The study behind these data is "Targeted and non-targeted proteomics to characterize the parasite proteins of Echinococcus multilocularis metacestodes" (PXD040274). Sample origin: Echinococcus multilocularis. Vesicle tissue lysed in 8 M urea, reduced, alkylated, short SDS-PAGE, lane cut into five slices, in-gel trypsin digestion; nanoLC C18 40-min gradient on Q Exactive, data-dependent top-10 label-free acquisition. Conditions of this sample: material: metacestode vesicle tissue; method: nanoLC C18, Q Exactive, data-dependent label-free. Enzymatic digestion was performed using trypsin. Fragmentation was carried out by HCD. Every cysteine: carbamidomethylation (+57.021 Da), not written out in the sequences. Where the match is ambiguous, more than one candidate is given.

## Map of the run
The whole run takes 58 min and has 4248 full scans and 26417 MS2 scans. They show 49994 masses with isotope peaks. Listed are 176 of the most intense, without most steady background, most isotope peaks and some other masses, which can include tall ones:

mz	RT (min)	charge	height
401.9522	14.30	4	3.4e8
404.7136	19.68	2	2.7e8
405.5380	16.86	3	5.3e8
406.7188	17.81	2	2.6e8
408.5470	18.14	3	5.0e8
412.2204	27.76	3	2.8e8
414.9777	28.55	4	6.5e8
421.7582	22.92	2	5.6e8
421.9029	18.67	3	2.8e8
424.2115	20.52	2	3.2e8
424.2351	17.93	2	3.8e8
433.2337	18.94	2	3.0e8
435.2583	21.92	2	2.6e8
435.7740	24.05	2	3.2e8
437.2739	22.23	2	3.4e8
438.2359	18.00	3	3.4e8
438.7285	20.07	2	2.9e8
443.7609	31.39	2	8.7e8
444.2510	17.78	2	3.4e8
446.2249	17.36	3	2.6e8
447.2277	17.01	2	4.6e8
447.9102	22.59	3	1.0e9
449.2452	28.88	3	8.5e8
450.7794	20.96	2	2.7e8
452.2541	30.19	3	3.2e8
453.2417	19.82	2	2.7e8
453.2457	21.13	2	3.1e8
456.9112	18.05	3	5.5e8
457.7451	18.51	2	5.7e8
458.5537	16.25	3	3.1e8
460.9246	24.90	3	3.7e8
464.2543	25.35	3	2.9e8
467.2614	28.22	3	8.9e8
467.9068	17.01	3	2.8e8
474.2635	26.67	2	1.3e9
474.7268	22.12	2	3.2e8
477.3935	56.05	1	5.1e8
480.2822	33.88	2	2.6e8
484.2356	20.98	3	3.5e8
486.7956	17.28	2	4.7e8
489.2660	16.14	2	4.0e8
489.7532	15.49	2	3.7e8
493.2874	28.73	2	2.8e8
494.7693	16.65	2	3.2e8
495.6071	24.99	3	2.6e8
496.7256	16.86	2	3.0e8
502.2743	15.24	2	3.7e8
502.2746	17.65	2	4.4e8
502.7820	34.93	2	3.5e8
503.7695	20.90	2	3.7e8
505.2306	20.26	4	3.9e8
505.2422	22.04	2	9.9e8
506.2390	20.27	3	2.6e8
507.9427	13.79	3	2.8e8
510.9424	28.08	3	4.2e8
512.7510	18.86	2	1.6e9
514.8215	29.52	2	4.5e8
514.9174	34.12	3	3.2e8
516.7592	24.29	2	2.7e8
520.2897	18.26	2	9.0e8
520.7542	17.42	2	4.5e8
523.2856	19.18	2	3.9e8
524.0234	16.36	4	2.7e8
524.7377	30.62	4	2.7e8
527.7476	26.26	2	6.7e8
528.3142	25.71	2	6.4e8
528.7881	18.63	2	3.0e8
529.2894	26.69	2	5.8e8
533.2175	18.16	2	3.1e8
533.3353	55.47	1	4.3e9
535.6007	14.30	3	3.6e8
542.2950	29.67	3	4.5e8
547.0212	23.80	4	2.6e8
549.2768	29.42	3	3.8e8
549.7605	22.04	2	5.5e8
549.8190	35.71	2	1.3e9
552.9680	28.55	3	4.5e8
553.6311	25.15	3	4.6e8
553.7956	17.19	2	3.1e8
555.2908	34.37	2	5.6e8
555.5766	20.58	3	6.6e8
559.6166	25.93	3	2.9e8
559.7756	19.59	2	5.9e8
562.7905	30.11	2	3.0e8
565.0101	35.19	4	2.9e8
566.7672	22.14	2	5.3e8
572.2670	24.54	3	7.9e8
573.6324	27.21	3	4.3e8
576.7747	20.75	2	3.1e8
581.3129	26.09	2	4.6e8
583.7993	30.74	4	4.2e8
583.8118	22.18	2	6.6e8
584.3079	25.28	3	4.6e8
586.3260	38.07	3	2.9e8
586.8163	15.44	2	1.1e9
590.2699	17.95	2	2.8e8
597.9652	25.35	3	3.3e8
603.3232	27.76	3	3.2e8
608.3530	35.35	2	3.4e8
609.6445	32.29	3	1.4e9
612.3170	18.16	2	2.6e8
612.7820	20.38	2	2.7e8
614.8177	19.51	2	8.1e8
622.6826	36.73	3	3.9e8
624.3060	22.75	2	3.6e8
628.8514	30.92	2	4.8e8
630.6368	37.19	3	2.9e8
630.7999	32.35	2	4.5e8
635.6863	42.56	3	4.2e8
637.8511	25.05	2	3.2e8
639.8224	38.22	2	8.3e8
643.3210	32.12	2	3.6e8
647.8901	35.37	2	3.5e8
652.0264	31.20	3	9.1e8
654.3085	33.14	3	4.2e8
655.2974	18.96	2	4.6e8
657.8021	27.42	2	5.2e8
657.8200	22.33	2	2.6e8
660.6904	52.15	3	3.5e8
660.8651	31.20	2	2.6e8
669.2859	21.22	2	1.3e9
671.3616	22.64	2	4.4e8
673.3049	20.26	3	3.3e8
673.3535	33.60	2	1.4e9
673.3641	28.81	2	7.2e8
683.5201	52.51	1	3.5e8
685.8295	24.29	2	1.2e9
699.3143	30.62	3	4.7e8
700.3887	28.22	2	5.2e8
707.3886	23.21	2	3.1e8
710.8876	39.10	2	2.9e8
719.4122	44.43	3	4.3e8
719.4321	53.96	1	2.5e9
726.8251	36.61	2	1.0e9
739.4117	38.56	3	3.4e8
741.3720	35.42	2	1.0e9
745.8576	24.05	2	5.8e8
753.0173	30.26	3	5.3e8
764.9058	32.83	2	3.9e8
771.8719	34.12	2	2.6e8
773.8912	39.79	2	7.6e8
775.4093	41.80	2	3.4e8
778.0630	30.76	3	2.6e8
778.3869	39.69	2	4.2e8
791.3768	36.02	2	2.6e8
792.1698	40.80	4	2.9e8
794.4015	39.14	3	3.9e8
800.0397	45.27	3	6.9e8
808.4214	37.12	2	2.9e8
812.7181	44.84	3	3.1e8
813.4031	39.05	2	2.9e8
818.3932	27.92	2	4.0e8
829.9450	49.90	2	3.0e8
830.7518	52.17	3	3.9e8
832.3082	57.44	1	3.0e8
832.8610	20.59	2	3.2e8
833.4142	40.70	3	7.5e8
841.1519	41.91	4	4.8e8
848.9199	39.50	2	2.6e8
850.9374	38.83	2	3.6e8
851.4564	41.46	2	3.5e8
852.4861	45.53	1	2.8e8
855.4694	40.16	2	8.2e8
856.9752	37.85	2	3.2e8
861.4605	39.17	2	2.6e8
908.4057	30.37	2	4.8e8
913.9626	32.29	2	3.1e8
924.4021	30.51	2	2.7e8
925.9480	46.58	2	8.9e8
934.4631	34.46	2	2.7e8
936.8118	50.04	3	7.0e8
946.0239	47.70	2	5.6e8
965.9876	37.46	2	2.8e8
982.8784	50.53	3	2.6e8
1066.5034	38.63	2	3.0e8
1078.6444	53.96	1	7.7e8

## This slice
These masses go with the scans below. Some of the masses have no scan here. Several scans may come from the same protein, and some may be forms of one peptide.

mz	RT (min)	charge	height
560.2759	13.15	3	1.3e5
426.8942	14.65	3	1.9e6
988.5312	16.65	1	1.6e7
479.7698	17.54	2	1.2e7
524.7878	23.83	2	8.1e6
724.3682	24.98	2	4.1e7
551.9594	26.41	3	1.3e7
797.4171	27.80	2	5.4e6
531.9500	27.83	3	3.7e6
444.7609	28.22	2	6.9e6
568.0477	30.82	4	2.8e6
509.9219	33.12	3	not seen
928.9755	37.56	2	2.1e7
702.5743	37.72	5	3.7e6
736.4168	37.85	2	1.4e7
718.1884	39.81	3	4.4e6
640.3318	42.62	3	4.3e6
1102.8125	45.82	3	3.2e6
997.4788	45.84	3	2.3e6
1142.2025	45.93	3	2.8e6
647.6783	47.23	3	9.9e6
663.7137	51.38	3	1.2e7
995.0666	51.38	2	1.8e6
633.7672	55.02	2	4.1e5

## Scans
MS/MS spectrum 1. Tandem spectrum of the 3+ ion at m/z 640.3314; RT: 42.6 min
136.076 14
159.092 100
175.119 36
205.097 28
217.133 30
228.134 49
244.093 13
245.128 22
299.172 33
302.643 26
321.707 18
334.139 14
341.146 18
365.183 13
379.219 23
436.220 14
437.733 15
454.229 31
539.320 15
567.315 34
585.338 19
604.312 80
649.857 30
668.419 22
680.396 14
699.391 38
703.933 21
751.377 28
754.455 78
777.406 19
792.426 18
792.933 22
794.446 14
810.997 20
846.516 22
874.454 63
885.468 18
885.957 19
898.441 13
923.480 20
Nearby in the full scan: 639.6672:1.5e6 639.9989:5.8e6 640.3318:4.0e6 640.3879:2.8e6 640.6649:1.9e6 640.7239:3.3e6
Peak labels: 365.18 y3 | 436.22 y4 | 604.31 y6 | 751.38 y7 | 898.44 y8 | 454.23 b4 | 567.32 b5 | 680.40 b6 | 794.45 b7 | 923.48 b8 | 245.13 y5-H2O 2+ | 777.41 b7-NH3 | 539.32 a5 | 341.15 PEN internal
Assignment: IPENLINEPFFPAASMK at M+1
Chance of being right: 0.99

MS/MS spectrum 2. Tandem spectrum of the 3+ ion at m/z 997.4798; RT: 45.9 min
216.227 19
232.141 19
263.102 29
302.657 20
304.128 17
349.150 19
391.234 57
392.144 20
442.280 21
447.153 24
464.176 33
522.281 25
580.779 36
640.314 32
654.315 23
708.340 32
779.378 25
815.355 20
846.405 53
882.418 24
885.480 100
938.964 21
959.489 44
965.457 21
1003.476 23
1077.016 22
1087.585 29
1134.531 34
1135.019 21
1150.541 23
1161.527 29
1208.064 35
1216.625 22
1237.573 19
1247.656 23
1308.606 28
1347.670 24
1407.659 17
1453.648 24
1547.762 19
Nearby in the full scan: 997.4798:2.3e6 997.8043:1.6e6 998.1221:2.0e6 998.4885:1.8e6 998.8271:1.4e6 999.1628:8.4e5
Peak labels: 391.23 y3 | 522.28 y4 | 708.34 y6 | 779.38 y7 | 965.46 y8 | 1150.54 y10 | 1237.57 y11 | 1453.65 y13 | 1161.53 b11-NH3 | 580.78 b11-H2O 2+ | 1308.61 b12-NH3 | 654.32 b12-H2O 2+
Assignment: QPTFGPNHIEGFVLSESGQWAGEMPFK
Chance of being right: 0.90

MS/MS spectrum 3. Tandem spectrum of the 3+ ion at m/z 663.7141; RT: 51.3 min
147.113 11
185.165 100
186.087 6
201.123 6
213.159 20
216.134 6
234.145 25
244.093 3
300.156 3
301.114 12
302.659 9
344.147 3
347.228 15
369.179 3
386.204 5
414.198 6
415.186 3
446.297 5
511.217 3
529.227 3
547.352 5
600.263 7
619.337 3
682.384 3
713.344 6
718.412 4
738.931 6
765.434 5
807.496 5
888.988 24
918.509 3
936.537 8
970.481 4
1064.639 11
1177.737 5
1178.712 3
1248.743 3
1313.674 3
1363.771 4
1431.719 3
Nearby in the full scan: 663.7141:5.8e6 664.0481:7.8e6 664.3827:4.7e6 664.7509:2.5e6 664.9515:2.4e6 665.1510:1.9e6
Peak labels: 147.11 y1 | 234.15 y2 | 347.23 y3 | 446.30 y4 | 807.50 y7 | 936.54 y8 | 1064.64 y9 | 1248.74 y11 | 1363.77 y12 | 738.93 y13 2+ | 888.99 y17 2+ | 213.16 b2 | 216.13 y2-H2O | 185.17 a2 | 186.09 GGA internal | 201.12 TV internal | 244.09 GAD internal | 300.16 ADL internal | 301.11 GGAD internal | 344.15 DLD internal
Assignment: VIGGADLDALKEFLTVLSK
Chance of being right: 0.99

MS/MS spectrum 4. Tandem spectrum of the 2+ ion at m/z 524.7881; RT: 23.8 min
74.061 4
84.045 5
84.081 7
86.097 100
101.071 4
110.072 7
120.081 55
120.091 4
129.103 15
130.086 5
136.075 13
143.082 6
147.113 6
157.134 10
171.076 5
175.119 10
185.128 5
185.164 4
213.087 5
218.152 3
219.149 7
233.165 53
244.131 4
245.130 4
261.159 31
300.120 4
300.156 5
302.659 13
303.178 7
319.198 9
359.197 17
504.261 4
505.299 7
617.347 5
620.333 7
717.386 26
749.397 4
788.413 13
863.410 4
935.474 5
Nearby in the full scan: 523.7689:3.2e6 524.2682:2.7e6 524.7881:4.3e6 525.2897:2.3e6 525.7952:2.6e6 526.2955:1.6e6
Peak labels: 147.11 y1 | 218.15 y2 | 319.20 y3 | 505.30 y5 | 620.33 y6 | 717.39 y7 | 359.20 y7 2+ | 788.41 y8 | 935.47 y9 | 261.16 b2 | 129.10 y1-H2O | 130.09 y1-NH3 | 233.17 a2 | 213.09 PD internal | 300.12 PDS internal | 74.06 immonium T | 84.08 immonium K-NH3 | 86.10 immonium L/I | 120.08 immonium F
Assignment: IFAPDSVTAK
Chance of being right: 0.99

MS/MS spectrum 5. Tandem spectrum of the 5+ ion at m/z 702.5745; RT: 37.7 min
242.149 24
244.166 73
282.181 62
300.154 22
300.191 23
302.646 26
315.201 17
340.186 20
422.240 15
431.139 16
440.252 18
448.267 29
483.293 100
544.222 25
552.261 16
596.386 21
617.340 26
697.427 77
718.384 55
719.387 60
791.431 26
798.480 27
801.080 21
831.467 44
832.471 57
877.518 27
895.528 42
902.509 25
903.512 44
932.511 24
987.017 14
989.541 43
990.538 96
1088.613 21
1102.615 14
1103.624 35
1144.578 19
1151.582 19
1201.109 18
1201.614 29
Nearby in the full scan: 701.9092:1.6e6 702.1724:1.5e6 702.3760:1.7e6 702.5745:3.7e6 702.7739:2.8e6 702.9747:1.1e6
Peak labels: 244.17 y2 | 315.20 y3 | 483.29 y5 | 242.15 y5 2+ | 596.39 y6 | 697.43 y7 | 798.48 y8 | 895.53 y9 | 448.27 y9 2+ | 300.15 b3 | 544.22 b5 | 1151.58 b20 2+ | 1201.11 b21 2+ | 801.08 b21 3+ | 877.52 y9-H2O | 1088.61 y11-H2O | 282.18 LPA internal | 340.19 PLE internal | 431.14 GEED internal | 1201.61 b21 2+ iso1
Assignment: LGEEDIYPHRPGEKPPFPLEVPNPTTLPAAPK at M+2
Chance of being right: 0.90

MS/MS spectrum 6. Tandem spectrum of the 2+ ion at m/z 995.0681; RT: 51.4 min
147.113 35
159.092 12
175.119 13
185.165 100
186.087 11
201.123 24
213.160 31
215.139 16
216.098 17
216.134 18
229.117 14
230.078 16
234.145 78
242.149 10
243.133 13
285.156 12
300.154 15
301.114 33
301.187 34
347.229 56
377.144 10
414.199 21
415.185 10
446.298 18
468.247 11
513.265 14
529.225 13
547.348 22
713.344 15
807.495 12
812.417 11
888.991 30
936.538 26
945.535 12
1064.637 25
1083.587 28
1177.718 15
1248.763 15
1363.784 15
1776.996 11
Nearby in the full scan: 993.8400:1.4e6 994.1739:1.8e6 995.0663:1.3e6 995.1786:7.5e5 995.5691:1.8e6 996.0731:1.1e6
Same neutral mass as scan 3, at another charge and at about the same time. The peaks in common include scan 3's y3, y4, y7, y8, y9, y11, y12 and y17 2+.
Peak labels: 147.11 y1 | 234.15 y2 | 347.23 y3 | 446.30 y4 | 547.35 y5 | 807.50 y7 | 936.54 y8 | 1064.64 y9 | 1177.72 y10 | 1248.76 y11 | 1363.78 y12 | 888.99 y17 2+ | 945.54 y18 2+ | 213.16 b2 | 513.27 b6 | 812.42 b9 | 216.13 y2-H2O | 185.17 a2 | 186.09 GGA internal | 201.12 TV internal | 215.14 LT internal | 229.12 DL internal | 300.15 ADL internal | 301.11 GGAD internal | 415.19 ADLD internal
Assignment: VIGGADLDALKEFLTVLSK
Chance of being right: 0.99

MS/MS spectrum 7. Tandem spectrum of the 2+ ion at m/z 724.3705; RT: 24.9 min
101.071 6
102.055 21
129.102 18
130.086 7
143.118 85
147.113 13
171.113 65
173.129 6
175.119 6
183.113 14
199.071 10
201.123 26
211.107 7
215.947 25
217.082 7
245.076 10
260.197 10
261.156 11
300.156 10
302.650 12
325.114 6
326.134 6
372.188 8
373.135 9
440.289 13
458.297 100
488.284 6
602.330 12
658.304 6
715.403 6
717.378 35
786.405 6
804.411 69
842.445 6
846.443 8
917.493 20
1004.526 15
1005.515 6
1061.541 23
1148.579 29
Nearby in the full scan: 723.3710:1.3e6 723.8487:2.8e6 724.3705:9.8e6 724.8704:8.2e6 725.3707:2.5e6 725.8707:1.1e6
Peak labels: 147.11 y1 | 260.20 y2 | 458.30 y4 | 717.38 y7 | 804.41 y8 | 917.49 y9 | 1004.53 y10 | 1061.54 y11 | 1148.58 y12 | 171.11 b2 | 300.16 b3 | 129.10 y1-H2O | 130.09 y1-NH3 | 440.29 y4-H2O | 786.41 y8-H2O | 143.12 a2 | 173.13 SL-CO internal | 183.11 SL-H2O internal | 199.07 ES-H2O internal | 201.12 SL internal | 217.08 ES internal | 102.06 immonium E
Assignment: GLESGSLSGSDPTLK
Chance of being right: 0.99

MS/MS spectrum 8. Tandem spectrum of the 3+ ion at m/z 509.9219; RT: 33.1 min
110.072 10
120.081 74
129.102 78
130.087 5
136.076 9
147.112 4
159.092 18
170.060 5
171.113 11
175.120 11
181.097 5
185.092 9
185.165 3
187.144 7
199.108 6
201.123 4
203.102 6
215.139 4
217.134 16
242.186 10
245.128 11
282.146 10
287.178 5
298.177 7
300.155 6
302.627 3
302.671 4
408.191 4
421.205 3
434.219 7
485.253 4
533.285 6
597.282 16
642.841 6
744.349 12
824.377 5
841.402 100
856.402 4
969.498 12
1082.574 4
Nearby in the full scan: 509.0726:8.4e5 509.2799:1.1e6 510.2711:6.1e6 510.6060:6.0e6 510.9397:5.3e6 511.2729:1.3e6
Peak labels: nothing assigned
Assignment: not identified
Part of the spectrum fits: FPTTLKPFYMQR/3 at m/z 510.27, with 175.12 y1 | 245.13 b2 | 434.22 y3 | 597.28 y4 | 744.35 y5 | 841.40 y6 | 969.50 y7

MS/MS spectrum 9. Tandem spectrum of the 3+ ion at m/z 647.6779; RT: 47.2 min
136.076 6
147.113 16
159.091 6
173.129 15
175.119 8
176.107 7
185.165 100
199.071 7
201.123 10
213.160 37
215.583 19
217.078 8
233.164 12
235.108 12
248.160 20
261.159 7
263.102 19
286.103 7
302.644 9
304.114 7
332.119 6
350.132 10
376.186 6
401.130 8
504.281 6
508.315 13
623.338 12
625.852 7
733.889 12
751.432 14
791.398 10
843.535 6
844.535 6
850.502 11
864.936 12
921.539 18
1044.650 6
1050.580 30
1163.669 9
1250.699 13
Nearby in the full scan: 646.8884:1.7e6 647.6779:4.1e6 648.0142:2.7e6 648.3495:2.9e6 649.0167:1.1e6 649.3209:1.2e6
Peak labels: 147.11 y1 | 248.16 y2 | 508.32 y4 | 623.34 y5 | 751.43 y6 | 850.50 y7 | 921.54 y8 | 1050.58 y9 | 1163.67 y10 | 1250.70 y11 | 625.85 y11 2+ | 733.89 y13 2+ | 791.40 y14 2+ | 864.94 y15 2+ | 213.16 b2 | 185.17 a2 | 173.13 SI-CO internal | 201.12 SI internal | 233.16 LF-CO internal | 235.11 FD-CO internal | 261.16 LF internal | 263.10 FD internal | 286.10 SES-H2O internal | 304.11 SES internal | 350.13 FDS internal | 376.19 LFD internal | 504.28 KDFL internal
Assignment: VLFDSESIEAVKDFLTK
Chance of being right: 0.99

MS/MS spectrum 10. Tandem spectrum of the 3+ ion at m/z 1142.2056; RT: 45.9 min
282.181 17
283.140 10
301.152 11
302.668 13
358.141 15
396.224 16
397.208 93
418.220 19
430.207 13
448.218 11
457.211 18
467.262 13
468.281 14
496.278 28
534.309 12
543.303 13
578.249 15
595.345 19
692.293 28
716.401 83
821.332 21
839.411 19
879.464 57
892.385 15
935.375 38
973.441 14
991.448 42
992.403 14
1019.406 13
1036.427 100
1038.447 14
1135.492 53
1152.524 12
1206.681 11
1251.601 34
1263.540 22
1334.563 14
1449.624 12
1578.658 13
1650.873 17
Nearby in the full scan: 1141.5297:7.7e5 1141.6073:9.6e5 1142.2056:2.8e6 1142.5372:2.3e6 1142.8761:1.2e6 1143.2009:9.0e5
Peak labels: 418.22 y3 | 578.25 y4 | 692.29 y5 | 821.33 y6 | 935.38 y7 | 1036.43 y8 | 1135.49 y9 | 1263.54 y10 | 1449.62 y12 | 1578.66 y13 | 1152.52 b13 | 1251.60 b14 | 1019.41 y8-NH3 | 282.18 PLA internal | 397.21 PLAD internal | 496.28 PLADV internal | 595.35 PLADVV internal
Assignment: FIPTSSGGGSGGFVPLADVVEDAQVTNENCGWR at M+1
Chance of being right: 0.90

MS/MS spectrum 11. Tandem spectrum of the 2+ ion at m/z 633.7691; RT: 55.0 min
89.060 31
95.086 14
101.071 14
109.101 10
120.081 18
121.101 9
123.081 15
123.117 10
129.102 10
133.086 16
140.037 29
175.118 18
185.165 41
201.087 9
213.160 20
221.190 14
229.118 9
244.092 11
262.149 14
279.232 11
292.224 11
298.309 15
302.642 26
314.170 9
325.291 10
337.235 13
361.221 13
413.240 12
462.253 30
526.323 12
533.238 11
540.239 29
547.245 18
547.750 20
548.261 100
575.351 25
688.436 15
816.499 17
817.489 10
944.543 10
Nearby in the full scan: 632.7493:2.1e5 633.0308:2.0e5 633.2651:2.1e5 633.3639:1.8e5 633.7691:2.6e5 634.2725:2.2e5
Peak labels: nothing assigned
Assignment: unknown
Part of the spectrum fits: IVEALIDQAQQLTLVSR/3 at m/z 633.03, with 175.12 y1 | 213.16 b2 | 262.15 y2 | 361.22 y3 | 413.24 b4 | 526.32 b5 | 575.35 y5 | 688.44 y6 | 816.50 y7

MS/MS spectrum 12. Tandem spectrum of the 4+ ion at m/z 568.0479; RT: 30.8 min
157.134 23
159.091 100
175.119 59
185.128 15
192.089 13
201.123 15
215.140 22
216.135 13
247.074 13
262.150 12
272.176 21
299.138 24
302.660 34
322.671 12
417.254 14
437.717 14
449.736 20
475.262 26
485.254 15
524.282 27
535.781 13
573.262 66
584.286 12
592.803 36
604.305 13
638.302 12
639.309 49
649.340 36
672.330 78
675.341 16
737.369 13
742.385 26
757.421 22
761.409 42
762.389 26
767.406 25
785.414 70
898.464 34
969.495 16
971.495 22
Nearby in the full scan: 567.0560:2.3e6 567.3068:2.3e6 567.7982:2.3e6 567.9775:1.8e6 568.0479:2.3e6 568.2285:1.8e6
Peak labels: 175.12 y1 | 417.25 y3 | 761.41 y6 | 898.46 y7 | 449.74 y7 2+ | 969.50 y8 | 485.25 y8 2+ | 535.78 y9 2+ | 592.80 y10 2+ | 649.34 y11 2+ | 742.39 y12 2+ | 573.26 b5 | 672.33 b6 | 785.41 b7 | 971.50 b8 | 584.29 y10-NH3 2+ | 767.41 b7-H2O | 757.42 a7 | 159.09 immonium W
Assignment: SAREEVLWLNTAHNMVNKR at M+1
Chance of being right: 0.99

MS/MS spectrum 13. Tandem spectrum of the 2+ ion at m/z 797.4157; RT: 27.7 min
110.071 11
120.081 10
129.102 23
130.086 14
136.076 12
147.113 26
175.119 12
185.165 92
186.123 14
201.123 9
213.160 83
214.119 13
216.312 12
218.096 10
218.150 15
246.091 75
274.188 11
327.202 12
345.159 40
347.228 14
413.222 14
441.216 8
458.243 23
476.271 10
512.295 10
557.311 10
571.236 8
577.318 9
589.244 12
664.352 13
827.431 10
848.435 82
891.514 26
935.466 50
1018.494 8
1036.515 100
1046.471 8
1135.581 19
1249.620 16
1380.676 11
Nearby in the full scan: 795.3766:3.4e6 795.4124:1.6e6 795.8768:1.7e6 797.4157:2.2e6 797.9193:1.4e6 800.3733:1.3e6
Peak labels: 147.11 y1 | 347.23 y3 | 476.27 y4 | 577.32 y5 | 664.35 y6 | 848.44 y8 | 935.47 y9 | 1036.52 y10 | 1135.58 y11 | 1249.62 y12 | 1380.68 y13 | 213.16 b2 | 458.24 b4 | 557.31 b5 | 129.10 y1-H2O | 130.09 y1-NH3 | 441.22 b4-NH3 | 185.17 a2 | 186.12 NV-CO internal | 201.12 VT internal | 214.12 NV internal | 218.10 MN-CO internal | 246.09 MN internal | 345.16 VMN internal | 589.24 PSSTES internal
Assignment: LVMNVTSPSSTESIK at M+1
Chance of being right: 0.90

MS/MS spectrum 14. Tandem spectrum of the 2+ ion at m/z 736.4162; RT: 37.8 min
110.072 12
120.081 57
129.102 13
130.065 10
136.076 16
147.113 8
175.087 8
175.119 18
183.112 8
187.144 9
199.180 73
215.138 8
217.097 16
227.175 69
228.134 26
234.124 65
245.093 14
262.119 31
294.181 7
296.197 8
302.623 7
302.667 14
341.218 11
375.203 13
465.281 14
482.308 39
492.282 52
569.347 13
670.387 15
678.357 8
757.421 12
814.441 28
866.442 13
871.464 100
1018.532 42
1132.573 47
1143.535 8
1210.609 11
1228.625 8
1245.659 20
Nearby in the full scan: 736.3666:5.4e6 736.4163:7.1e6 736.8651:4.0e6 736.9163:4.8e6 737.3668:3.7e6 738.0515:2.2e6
Peak labels: 175.12 y1 | 482.31 y4 | 670.39 y6 | 757.42 y7 | 814.44 y8 | 871.46 y9 | 1018.53 y10 | 1132.57 y11 | 1245.66 y12 | 227.18 b2 | 465.28 y4-NH3 | 1228.63 y12-NH3 | 199.18 a2 | 228.13 LN internal | 234.12 NF-CO internal | 262.12 NF internal | 341.22 LLN internal | 375.20 LNF internal | 120.08 immonium F
Assignment: LLLNFGGSTSPPLR
Chance of being right: 0.99

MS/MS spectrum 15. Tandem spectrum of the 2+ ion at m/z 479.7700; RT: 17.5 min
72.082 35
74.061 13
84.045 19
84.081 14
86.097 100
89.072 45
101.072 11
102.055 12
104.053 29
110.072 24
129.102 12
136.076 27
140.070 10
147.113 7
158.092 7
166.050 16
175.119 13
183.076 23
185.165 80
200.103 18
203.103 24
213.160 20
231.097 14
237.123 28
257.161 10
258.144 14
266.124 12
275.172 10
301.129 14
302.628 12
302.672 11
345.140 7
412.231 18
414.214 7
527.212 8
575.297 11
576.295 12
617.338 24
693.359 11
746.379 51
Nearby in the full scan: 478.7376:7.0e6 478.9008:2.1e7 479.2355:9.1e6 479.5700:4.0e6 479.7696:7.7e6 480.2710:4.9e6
Peak labels: 175.12 y1 | 617.34 y6 | 746.38 y7 | 213.16 b2 | 158.09 y1-NH3 | 185.17 a2 | 72.08 immonium V | 84.05 immonium E-H2O | 86.10 immonium L/I | 102.06 immonium E
Assignment: VIESNGLAR
Chance of being right: 0.90

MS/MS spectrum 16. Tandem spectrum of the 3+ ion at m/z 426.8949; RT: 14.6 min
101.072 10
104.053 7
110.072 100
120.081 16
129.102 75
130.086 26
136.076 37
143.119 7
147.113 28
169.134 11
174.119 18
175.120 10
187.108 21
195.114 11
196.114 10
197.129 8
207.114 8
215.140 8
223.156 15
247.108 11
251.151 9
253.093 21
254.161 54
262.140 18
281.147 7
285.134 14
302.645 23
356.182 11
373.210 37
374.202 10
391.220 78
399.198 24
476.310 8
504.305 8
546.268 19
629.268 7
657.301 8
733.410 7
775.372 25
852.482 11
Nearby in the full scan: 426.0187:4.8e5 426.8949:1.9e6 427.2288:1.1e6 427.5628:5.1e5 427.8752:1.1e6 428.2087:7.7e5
Peak labels: 147.11 y1 | 262.14 y2 | 399.20 y3 | 546.27 y4 | 775.37 y6 | 254.16 b2 | 391.22 b3 | 196.11 b3 2+ | 504.31 b4 | 733.41 b6 | 129.10 y1-H2O | 130.09 y1-NH3 | 657.30 y5-NH3 | 373.21 b3-H2O | 187.11 b3-H2O 2+ | 476.31 a4 | 197.13 IT-H2O internal | 215.14 IT internal | 223.16 HI-CO internal | 251.15 HI internal | 253.09 HD internal | 285.13 FH internal | 101.07 immonium Q | 110.07 immonium H | 120.08 immonium F
Assignment: RPHITQFHDK
Chance of being right: 0.99

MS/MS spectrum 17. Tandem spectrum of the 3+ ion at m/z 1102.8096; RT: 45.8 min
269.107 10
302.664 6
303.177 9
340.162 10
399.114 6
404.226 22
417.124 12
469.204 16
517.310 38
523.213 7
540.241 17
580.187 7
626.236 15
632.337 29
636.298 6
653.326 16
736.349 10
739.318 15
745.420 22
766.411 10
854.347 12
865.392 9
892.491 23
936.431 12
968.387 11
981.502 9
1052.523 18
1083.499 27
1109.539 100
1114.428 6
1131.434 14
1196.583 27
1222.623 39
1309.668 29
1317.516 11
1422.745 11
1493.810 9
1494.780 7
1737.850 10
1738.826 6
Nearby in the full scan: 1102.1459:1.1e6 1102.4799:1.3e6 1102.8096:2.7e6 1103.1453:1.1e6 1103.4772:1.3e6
Peak labels: 303.18 y2 | 404.23 y3 | 517.31 y4 | 632.34 y5 | 745.42 y6 | 892.49 y7 | 1052.52 y8 | 1109.54 y9 | 1222.62 y10 | 269.11 b2 | 626.24 b5 | 739.32 b6 | 854.35 b7 | 968.39 b8 | 1317.52 b11 | 1114.43 b9-NH3 | 417.12 GEDD internal
Assignment: MHNNEIDNYGESYGEDDVIGCFLDLTQR at M+2
Chance of being right: 0.99

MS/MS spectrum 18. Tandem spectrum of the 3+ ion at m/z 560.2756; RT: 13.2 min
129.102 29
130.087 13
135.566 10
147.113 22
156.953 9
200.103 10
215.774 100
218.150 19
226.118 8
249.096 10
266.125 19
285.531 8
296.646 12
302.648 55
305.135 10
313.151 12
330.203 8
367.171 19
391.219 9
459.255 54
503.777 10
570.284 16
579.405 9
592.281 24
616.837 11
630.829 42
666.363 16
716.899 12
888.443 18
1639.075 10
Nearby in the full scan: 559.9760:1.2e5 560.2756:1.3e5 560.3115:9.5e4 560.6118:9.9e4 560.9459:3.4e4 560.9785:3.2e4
Peak labels: 147.11 y1 | 459.26 y4 | 888.44 y8 | 266.13 b2 | 367.17 b3 | 592.28 b5 | 296.65 b5 2+ | 129.10 y1-H2O | 130.09 y1-NH3 | 570.28 y5-NH3 | 249.10 b2-NH3 | 313.15 QPS internal
Assignment: HQTPQAQTAEQPSQK
Chance of being right: 0.90

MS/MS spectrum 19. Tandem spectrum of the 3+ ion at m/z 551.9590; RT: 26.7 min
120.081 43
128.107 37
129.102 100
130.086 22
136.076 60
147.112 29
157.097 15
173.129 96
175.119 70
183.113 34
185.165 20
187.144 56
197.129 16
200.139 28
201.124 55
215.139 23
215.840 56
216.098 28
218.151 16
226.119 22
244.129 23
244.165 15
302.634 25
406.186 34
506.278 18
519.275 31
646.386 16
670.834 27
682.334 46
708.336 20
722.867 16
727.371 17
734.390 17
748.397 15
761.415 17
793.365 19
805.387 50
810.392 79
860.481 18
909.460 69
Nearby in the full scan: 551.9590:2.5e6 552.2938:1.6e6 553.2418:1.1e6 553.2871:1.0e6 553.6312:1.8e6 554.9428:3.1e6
Peak labels: 175.12 y1 | 406.19 y3 | 519.28 y4 | 682.33 y5 | 810.39 y6 | 909.46 y7 | 670.83 y11 2+ | 727.37 y12 2+ | 201.12 b2 | 793.37 y6-NH3 | 183.11 b2-H2O | 173.13 a2 | 187.14 TL-CO internal | 197.13 TL-H2O internal | 215.14 TL internal | 244.13 DK internal | 136.08 immonium Y
Assignment: VTLSTDKVQYIACR
Chance of being right: 0.99
Probable co-eluting peptide: VGLQAHQIPSDMVTR/3 at m/z 551.29, with 157.10 b2 | 506.28 y4 | 708.34 y6 | 734.39 b7 | 805.39 y7

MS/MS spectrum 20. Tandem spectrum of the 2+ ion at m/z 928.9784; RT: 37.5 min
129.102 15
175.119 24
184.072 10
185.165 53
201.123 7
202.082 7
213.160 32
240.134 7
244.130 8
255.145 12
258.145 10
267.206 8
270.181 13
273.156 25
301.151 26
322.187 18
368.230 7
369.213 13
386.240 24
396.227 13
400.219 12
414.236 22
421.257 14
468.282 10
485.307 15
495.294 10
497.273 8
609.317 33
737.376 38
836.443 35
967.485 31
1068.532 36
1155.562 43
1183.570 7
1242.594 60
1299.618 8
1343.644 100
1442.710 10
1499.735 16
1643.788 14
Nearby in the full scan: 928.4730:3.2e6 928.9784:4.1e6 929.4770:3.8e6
Peak labels: 175.12 y1 | 322.19 y2 | 421.26 y3 | 609.32 y5 | 737.38 y6 | 836.44 y7 | 967.49 y8 | 1068.53 y9 | 1155.56 y10 | 1242.59 y11 | 1343.64 y12 | 1442.71 y13 | 1499.74 y14 | 1643.79 y16 | 213.16 b2 | 270.18 b3 | 414.24 b5 | 396.23 b5-H2O | 495.29 b6-H2O | 185.17 a2 | 386.24 a5 | 184.07 GSG-H2O internal | 201.12 VT internal | 202.08 GSG internal | 240.13 LGS-H2O internal | 244.13 SGV internal | 258.15 LGS internal | 301.15 GSGV internal
Assignment: VLGSGVTSSTMVQGMVFR at M+1
Chance of being right: 0.90

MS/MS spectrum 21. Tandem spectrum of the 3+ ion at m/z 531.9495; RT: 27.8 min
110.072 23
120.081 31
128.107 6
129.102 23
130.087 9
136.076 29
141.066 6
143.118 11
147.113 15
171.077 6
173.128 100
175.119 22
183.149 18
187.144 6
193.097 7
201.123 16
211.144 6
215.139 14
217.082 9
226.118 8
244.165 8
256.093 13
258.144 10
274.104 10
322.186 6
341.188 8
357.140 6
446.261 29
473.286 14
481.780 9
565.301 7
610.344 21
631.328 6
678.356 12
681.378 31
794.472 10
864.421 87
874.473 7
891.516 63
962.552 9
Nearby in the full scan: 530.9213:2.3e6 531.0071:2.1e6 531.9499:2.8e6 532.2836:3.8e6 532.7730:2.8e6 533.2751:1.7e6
Peak labels: 175.12 y1 | 473.29 y4 | 610.34 y5 | 681.38 y6 | 891.52 y8 | 446.26 y8 2+ | 962.55 y9 | 481.78 y9 2+ | 258.14 b3 | 256.09 TDG-H2O internal | 274.10 TDG internal | 322.19 IAH internal | 110.07 immonium H
Assignment: SGITDGTAPIAHALNR
Chance of being right: 0.99

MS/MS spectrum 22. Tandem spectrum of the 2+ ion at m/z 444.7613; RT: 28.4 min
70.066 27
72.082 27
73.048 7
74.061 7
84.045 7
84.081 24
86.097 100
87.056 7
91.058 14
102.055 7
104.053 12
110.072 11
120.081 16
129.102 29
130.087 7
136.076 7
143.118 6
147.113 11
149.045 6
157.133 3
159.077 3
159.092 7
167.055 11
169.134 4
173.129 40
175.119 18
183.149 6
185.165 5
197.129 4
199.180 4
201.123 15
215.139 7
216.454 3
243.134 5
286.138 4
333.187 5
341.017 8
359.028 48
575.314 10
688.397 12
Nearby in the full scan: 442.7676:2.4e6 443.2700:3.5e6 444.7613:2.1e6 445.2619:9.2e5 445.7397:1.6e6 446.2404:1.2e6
Peak labels: 175.12 y1 | 333.19 y3 | 575.31 y5 | 688.40 y6 | 201.12 b2 | 173.13 a2 | 74.06 immonium T | 84.05 immonium E-H2O | 86.10 immonium L/I | 102.06 immonium E
Assignment: SLLELGTR
Chance of being right: 0.99

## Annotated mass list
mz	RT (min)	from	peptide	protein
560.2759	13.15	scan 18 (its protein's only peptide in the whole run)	HQTPQAQTAEQPSQK	Ankyrin domain repeat containing protein (A0A068Y3R2) (rests on one peptide)
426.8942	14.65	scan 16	RPHITQFHDK	60S ribosomal protein L18a (A0A068Y5B4)
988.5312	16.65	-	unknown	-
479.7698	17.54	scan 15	VIESNGLAR	SPRY domain containing protein (A0A068Y2B6)
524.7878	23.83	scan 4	IFAPDSVTAK	60S ribosomal protein L18a (A0A068Y5B4)
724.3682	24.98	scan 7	GLESGSLSGSDPTLK	Tetraspanin (B6VFH7)
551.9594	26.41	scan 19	VTLSTDKVQYIACR	Sulfhydryl oxidase (A0A087W1X2)
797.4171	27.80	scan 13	LVMNVTSPSSTESIK at M+1	Importin subunit beta 1 (A0A068Y6U9)
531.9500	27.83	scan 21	SGITDGTAPIAHALNR	Sulfhydryl oxidase (A0A087W1X2)
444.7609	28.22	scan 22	SLLELGTR	WW domain binding protein 2 (A0A068YAR9)
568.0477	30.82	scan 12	SAREEVLWLNTAHNMVNKR at M+1	Sulfhydryl oxidase (A0A087W1X2)
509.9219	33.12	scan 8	unknown	-
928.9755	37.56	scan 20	VLGSGVTSSTMVQGMVFR at M+1	T-complex protein 1 subunit theta (A0A068YAT9)
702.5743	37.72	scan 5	LGEEDIYPHRPGEKPPFPLEVPNPTTLPAAPK at M+2	Sulfhydryl oxidase (A0A087W1X2)
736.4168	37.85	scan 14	LLLNFGGSTSPPLR	SPRY domain containing protein (A0A068Y2B6)
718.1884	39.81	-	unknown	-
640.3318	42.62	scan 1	IPENLINEPFFPAASMK at M+1	SPRY domain containing protein (A0A068Y2B6)
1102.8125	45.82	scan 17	MHNNEIDNYGESYGEDDVIGCFLDLTQR at M+2	SPRY domain containing protein (A0A068Y2B6)
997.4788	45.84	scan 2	QPTFGPNHIEGFVLSESGQWAGEMPFK	WW domain binding protein 2 (A0A068YAR9)
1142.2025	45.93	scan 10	FIPTSSGGGSGGFVPLADVVEDAQVTNENCGWR at M+1	SPRY domain containing protein (A0A068Y2B6)
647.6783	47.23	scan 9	VLFDSESIEAVKDFLTK	Sulfhydryl oxidase (A0A087W1X2)
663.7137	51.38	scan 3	VIGGADLDALKEFLTVLSK	Sulfhydryl oxidase (A0A087W1X2)
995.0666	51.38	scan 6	VIGGADLDALKEFLTVLSK	Sulfhydryl oxidase (A0A087W1X2)
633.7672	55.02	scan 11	unknown	-

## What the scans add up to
- Scans 1, 10, 14, 15 and 17: 5 peptides of SPRY domain containing protein (A0A068Y2B6). These scans cover residues 713-729, 733-779, 827-835 and 873-900 of its 1223 residues.
- Scans 2 and 22: 2 peptides of WW domain binding protein 2 (EmuJ_000689500, A0A068YAR9). These scans cover residues 142-168 and 182-189 of its 323 residues.
- Scans 3, 5, 6, 9, 12, 19 and 21: 6 peptides of Sulfhydryl oxidase (EmuJ_000245600, A0A087W1X2). These scans cover residues 199-215, 271-289, 326-339, 370-385 and 409-459 of its 587 residues.
- Scans 4 and 16: 2 peptides of 60S ribosomal protein L18a (A0A068Y5B4). These scans cover residues 32-41 and 139-148 of its 176 residues.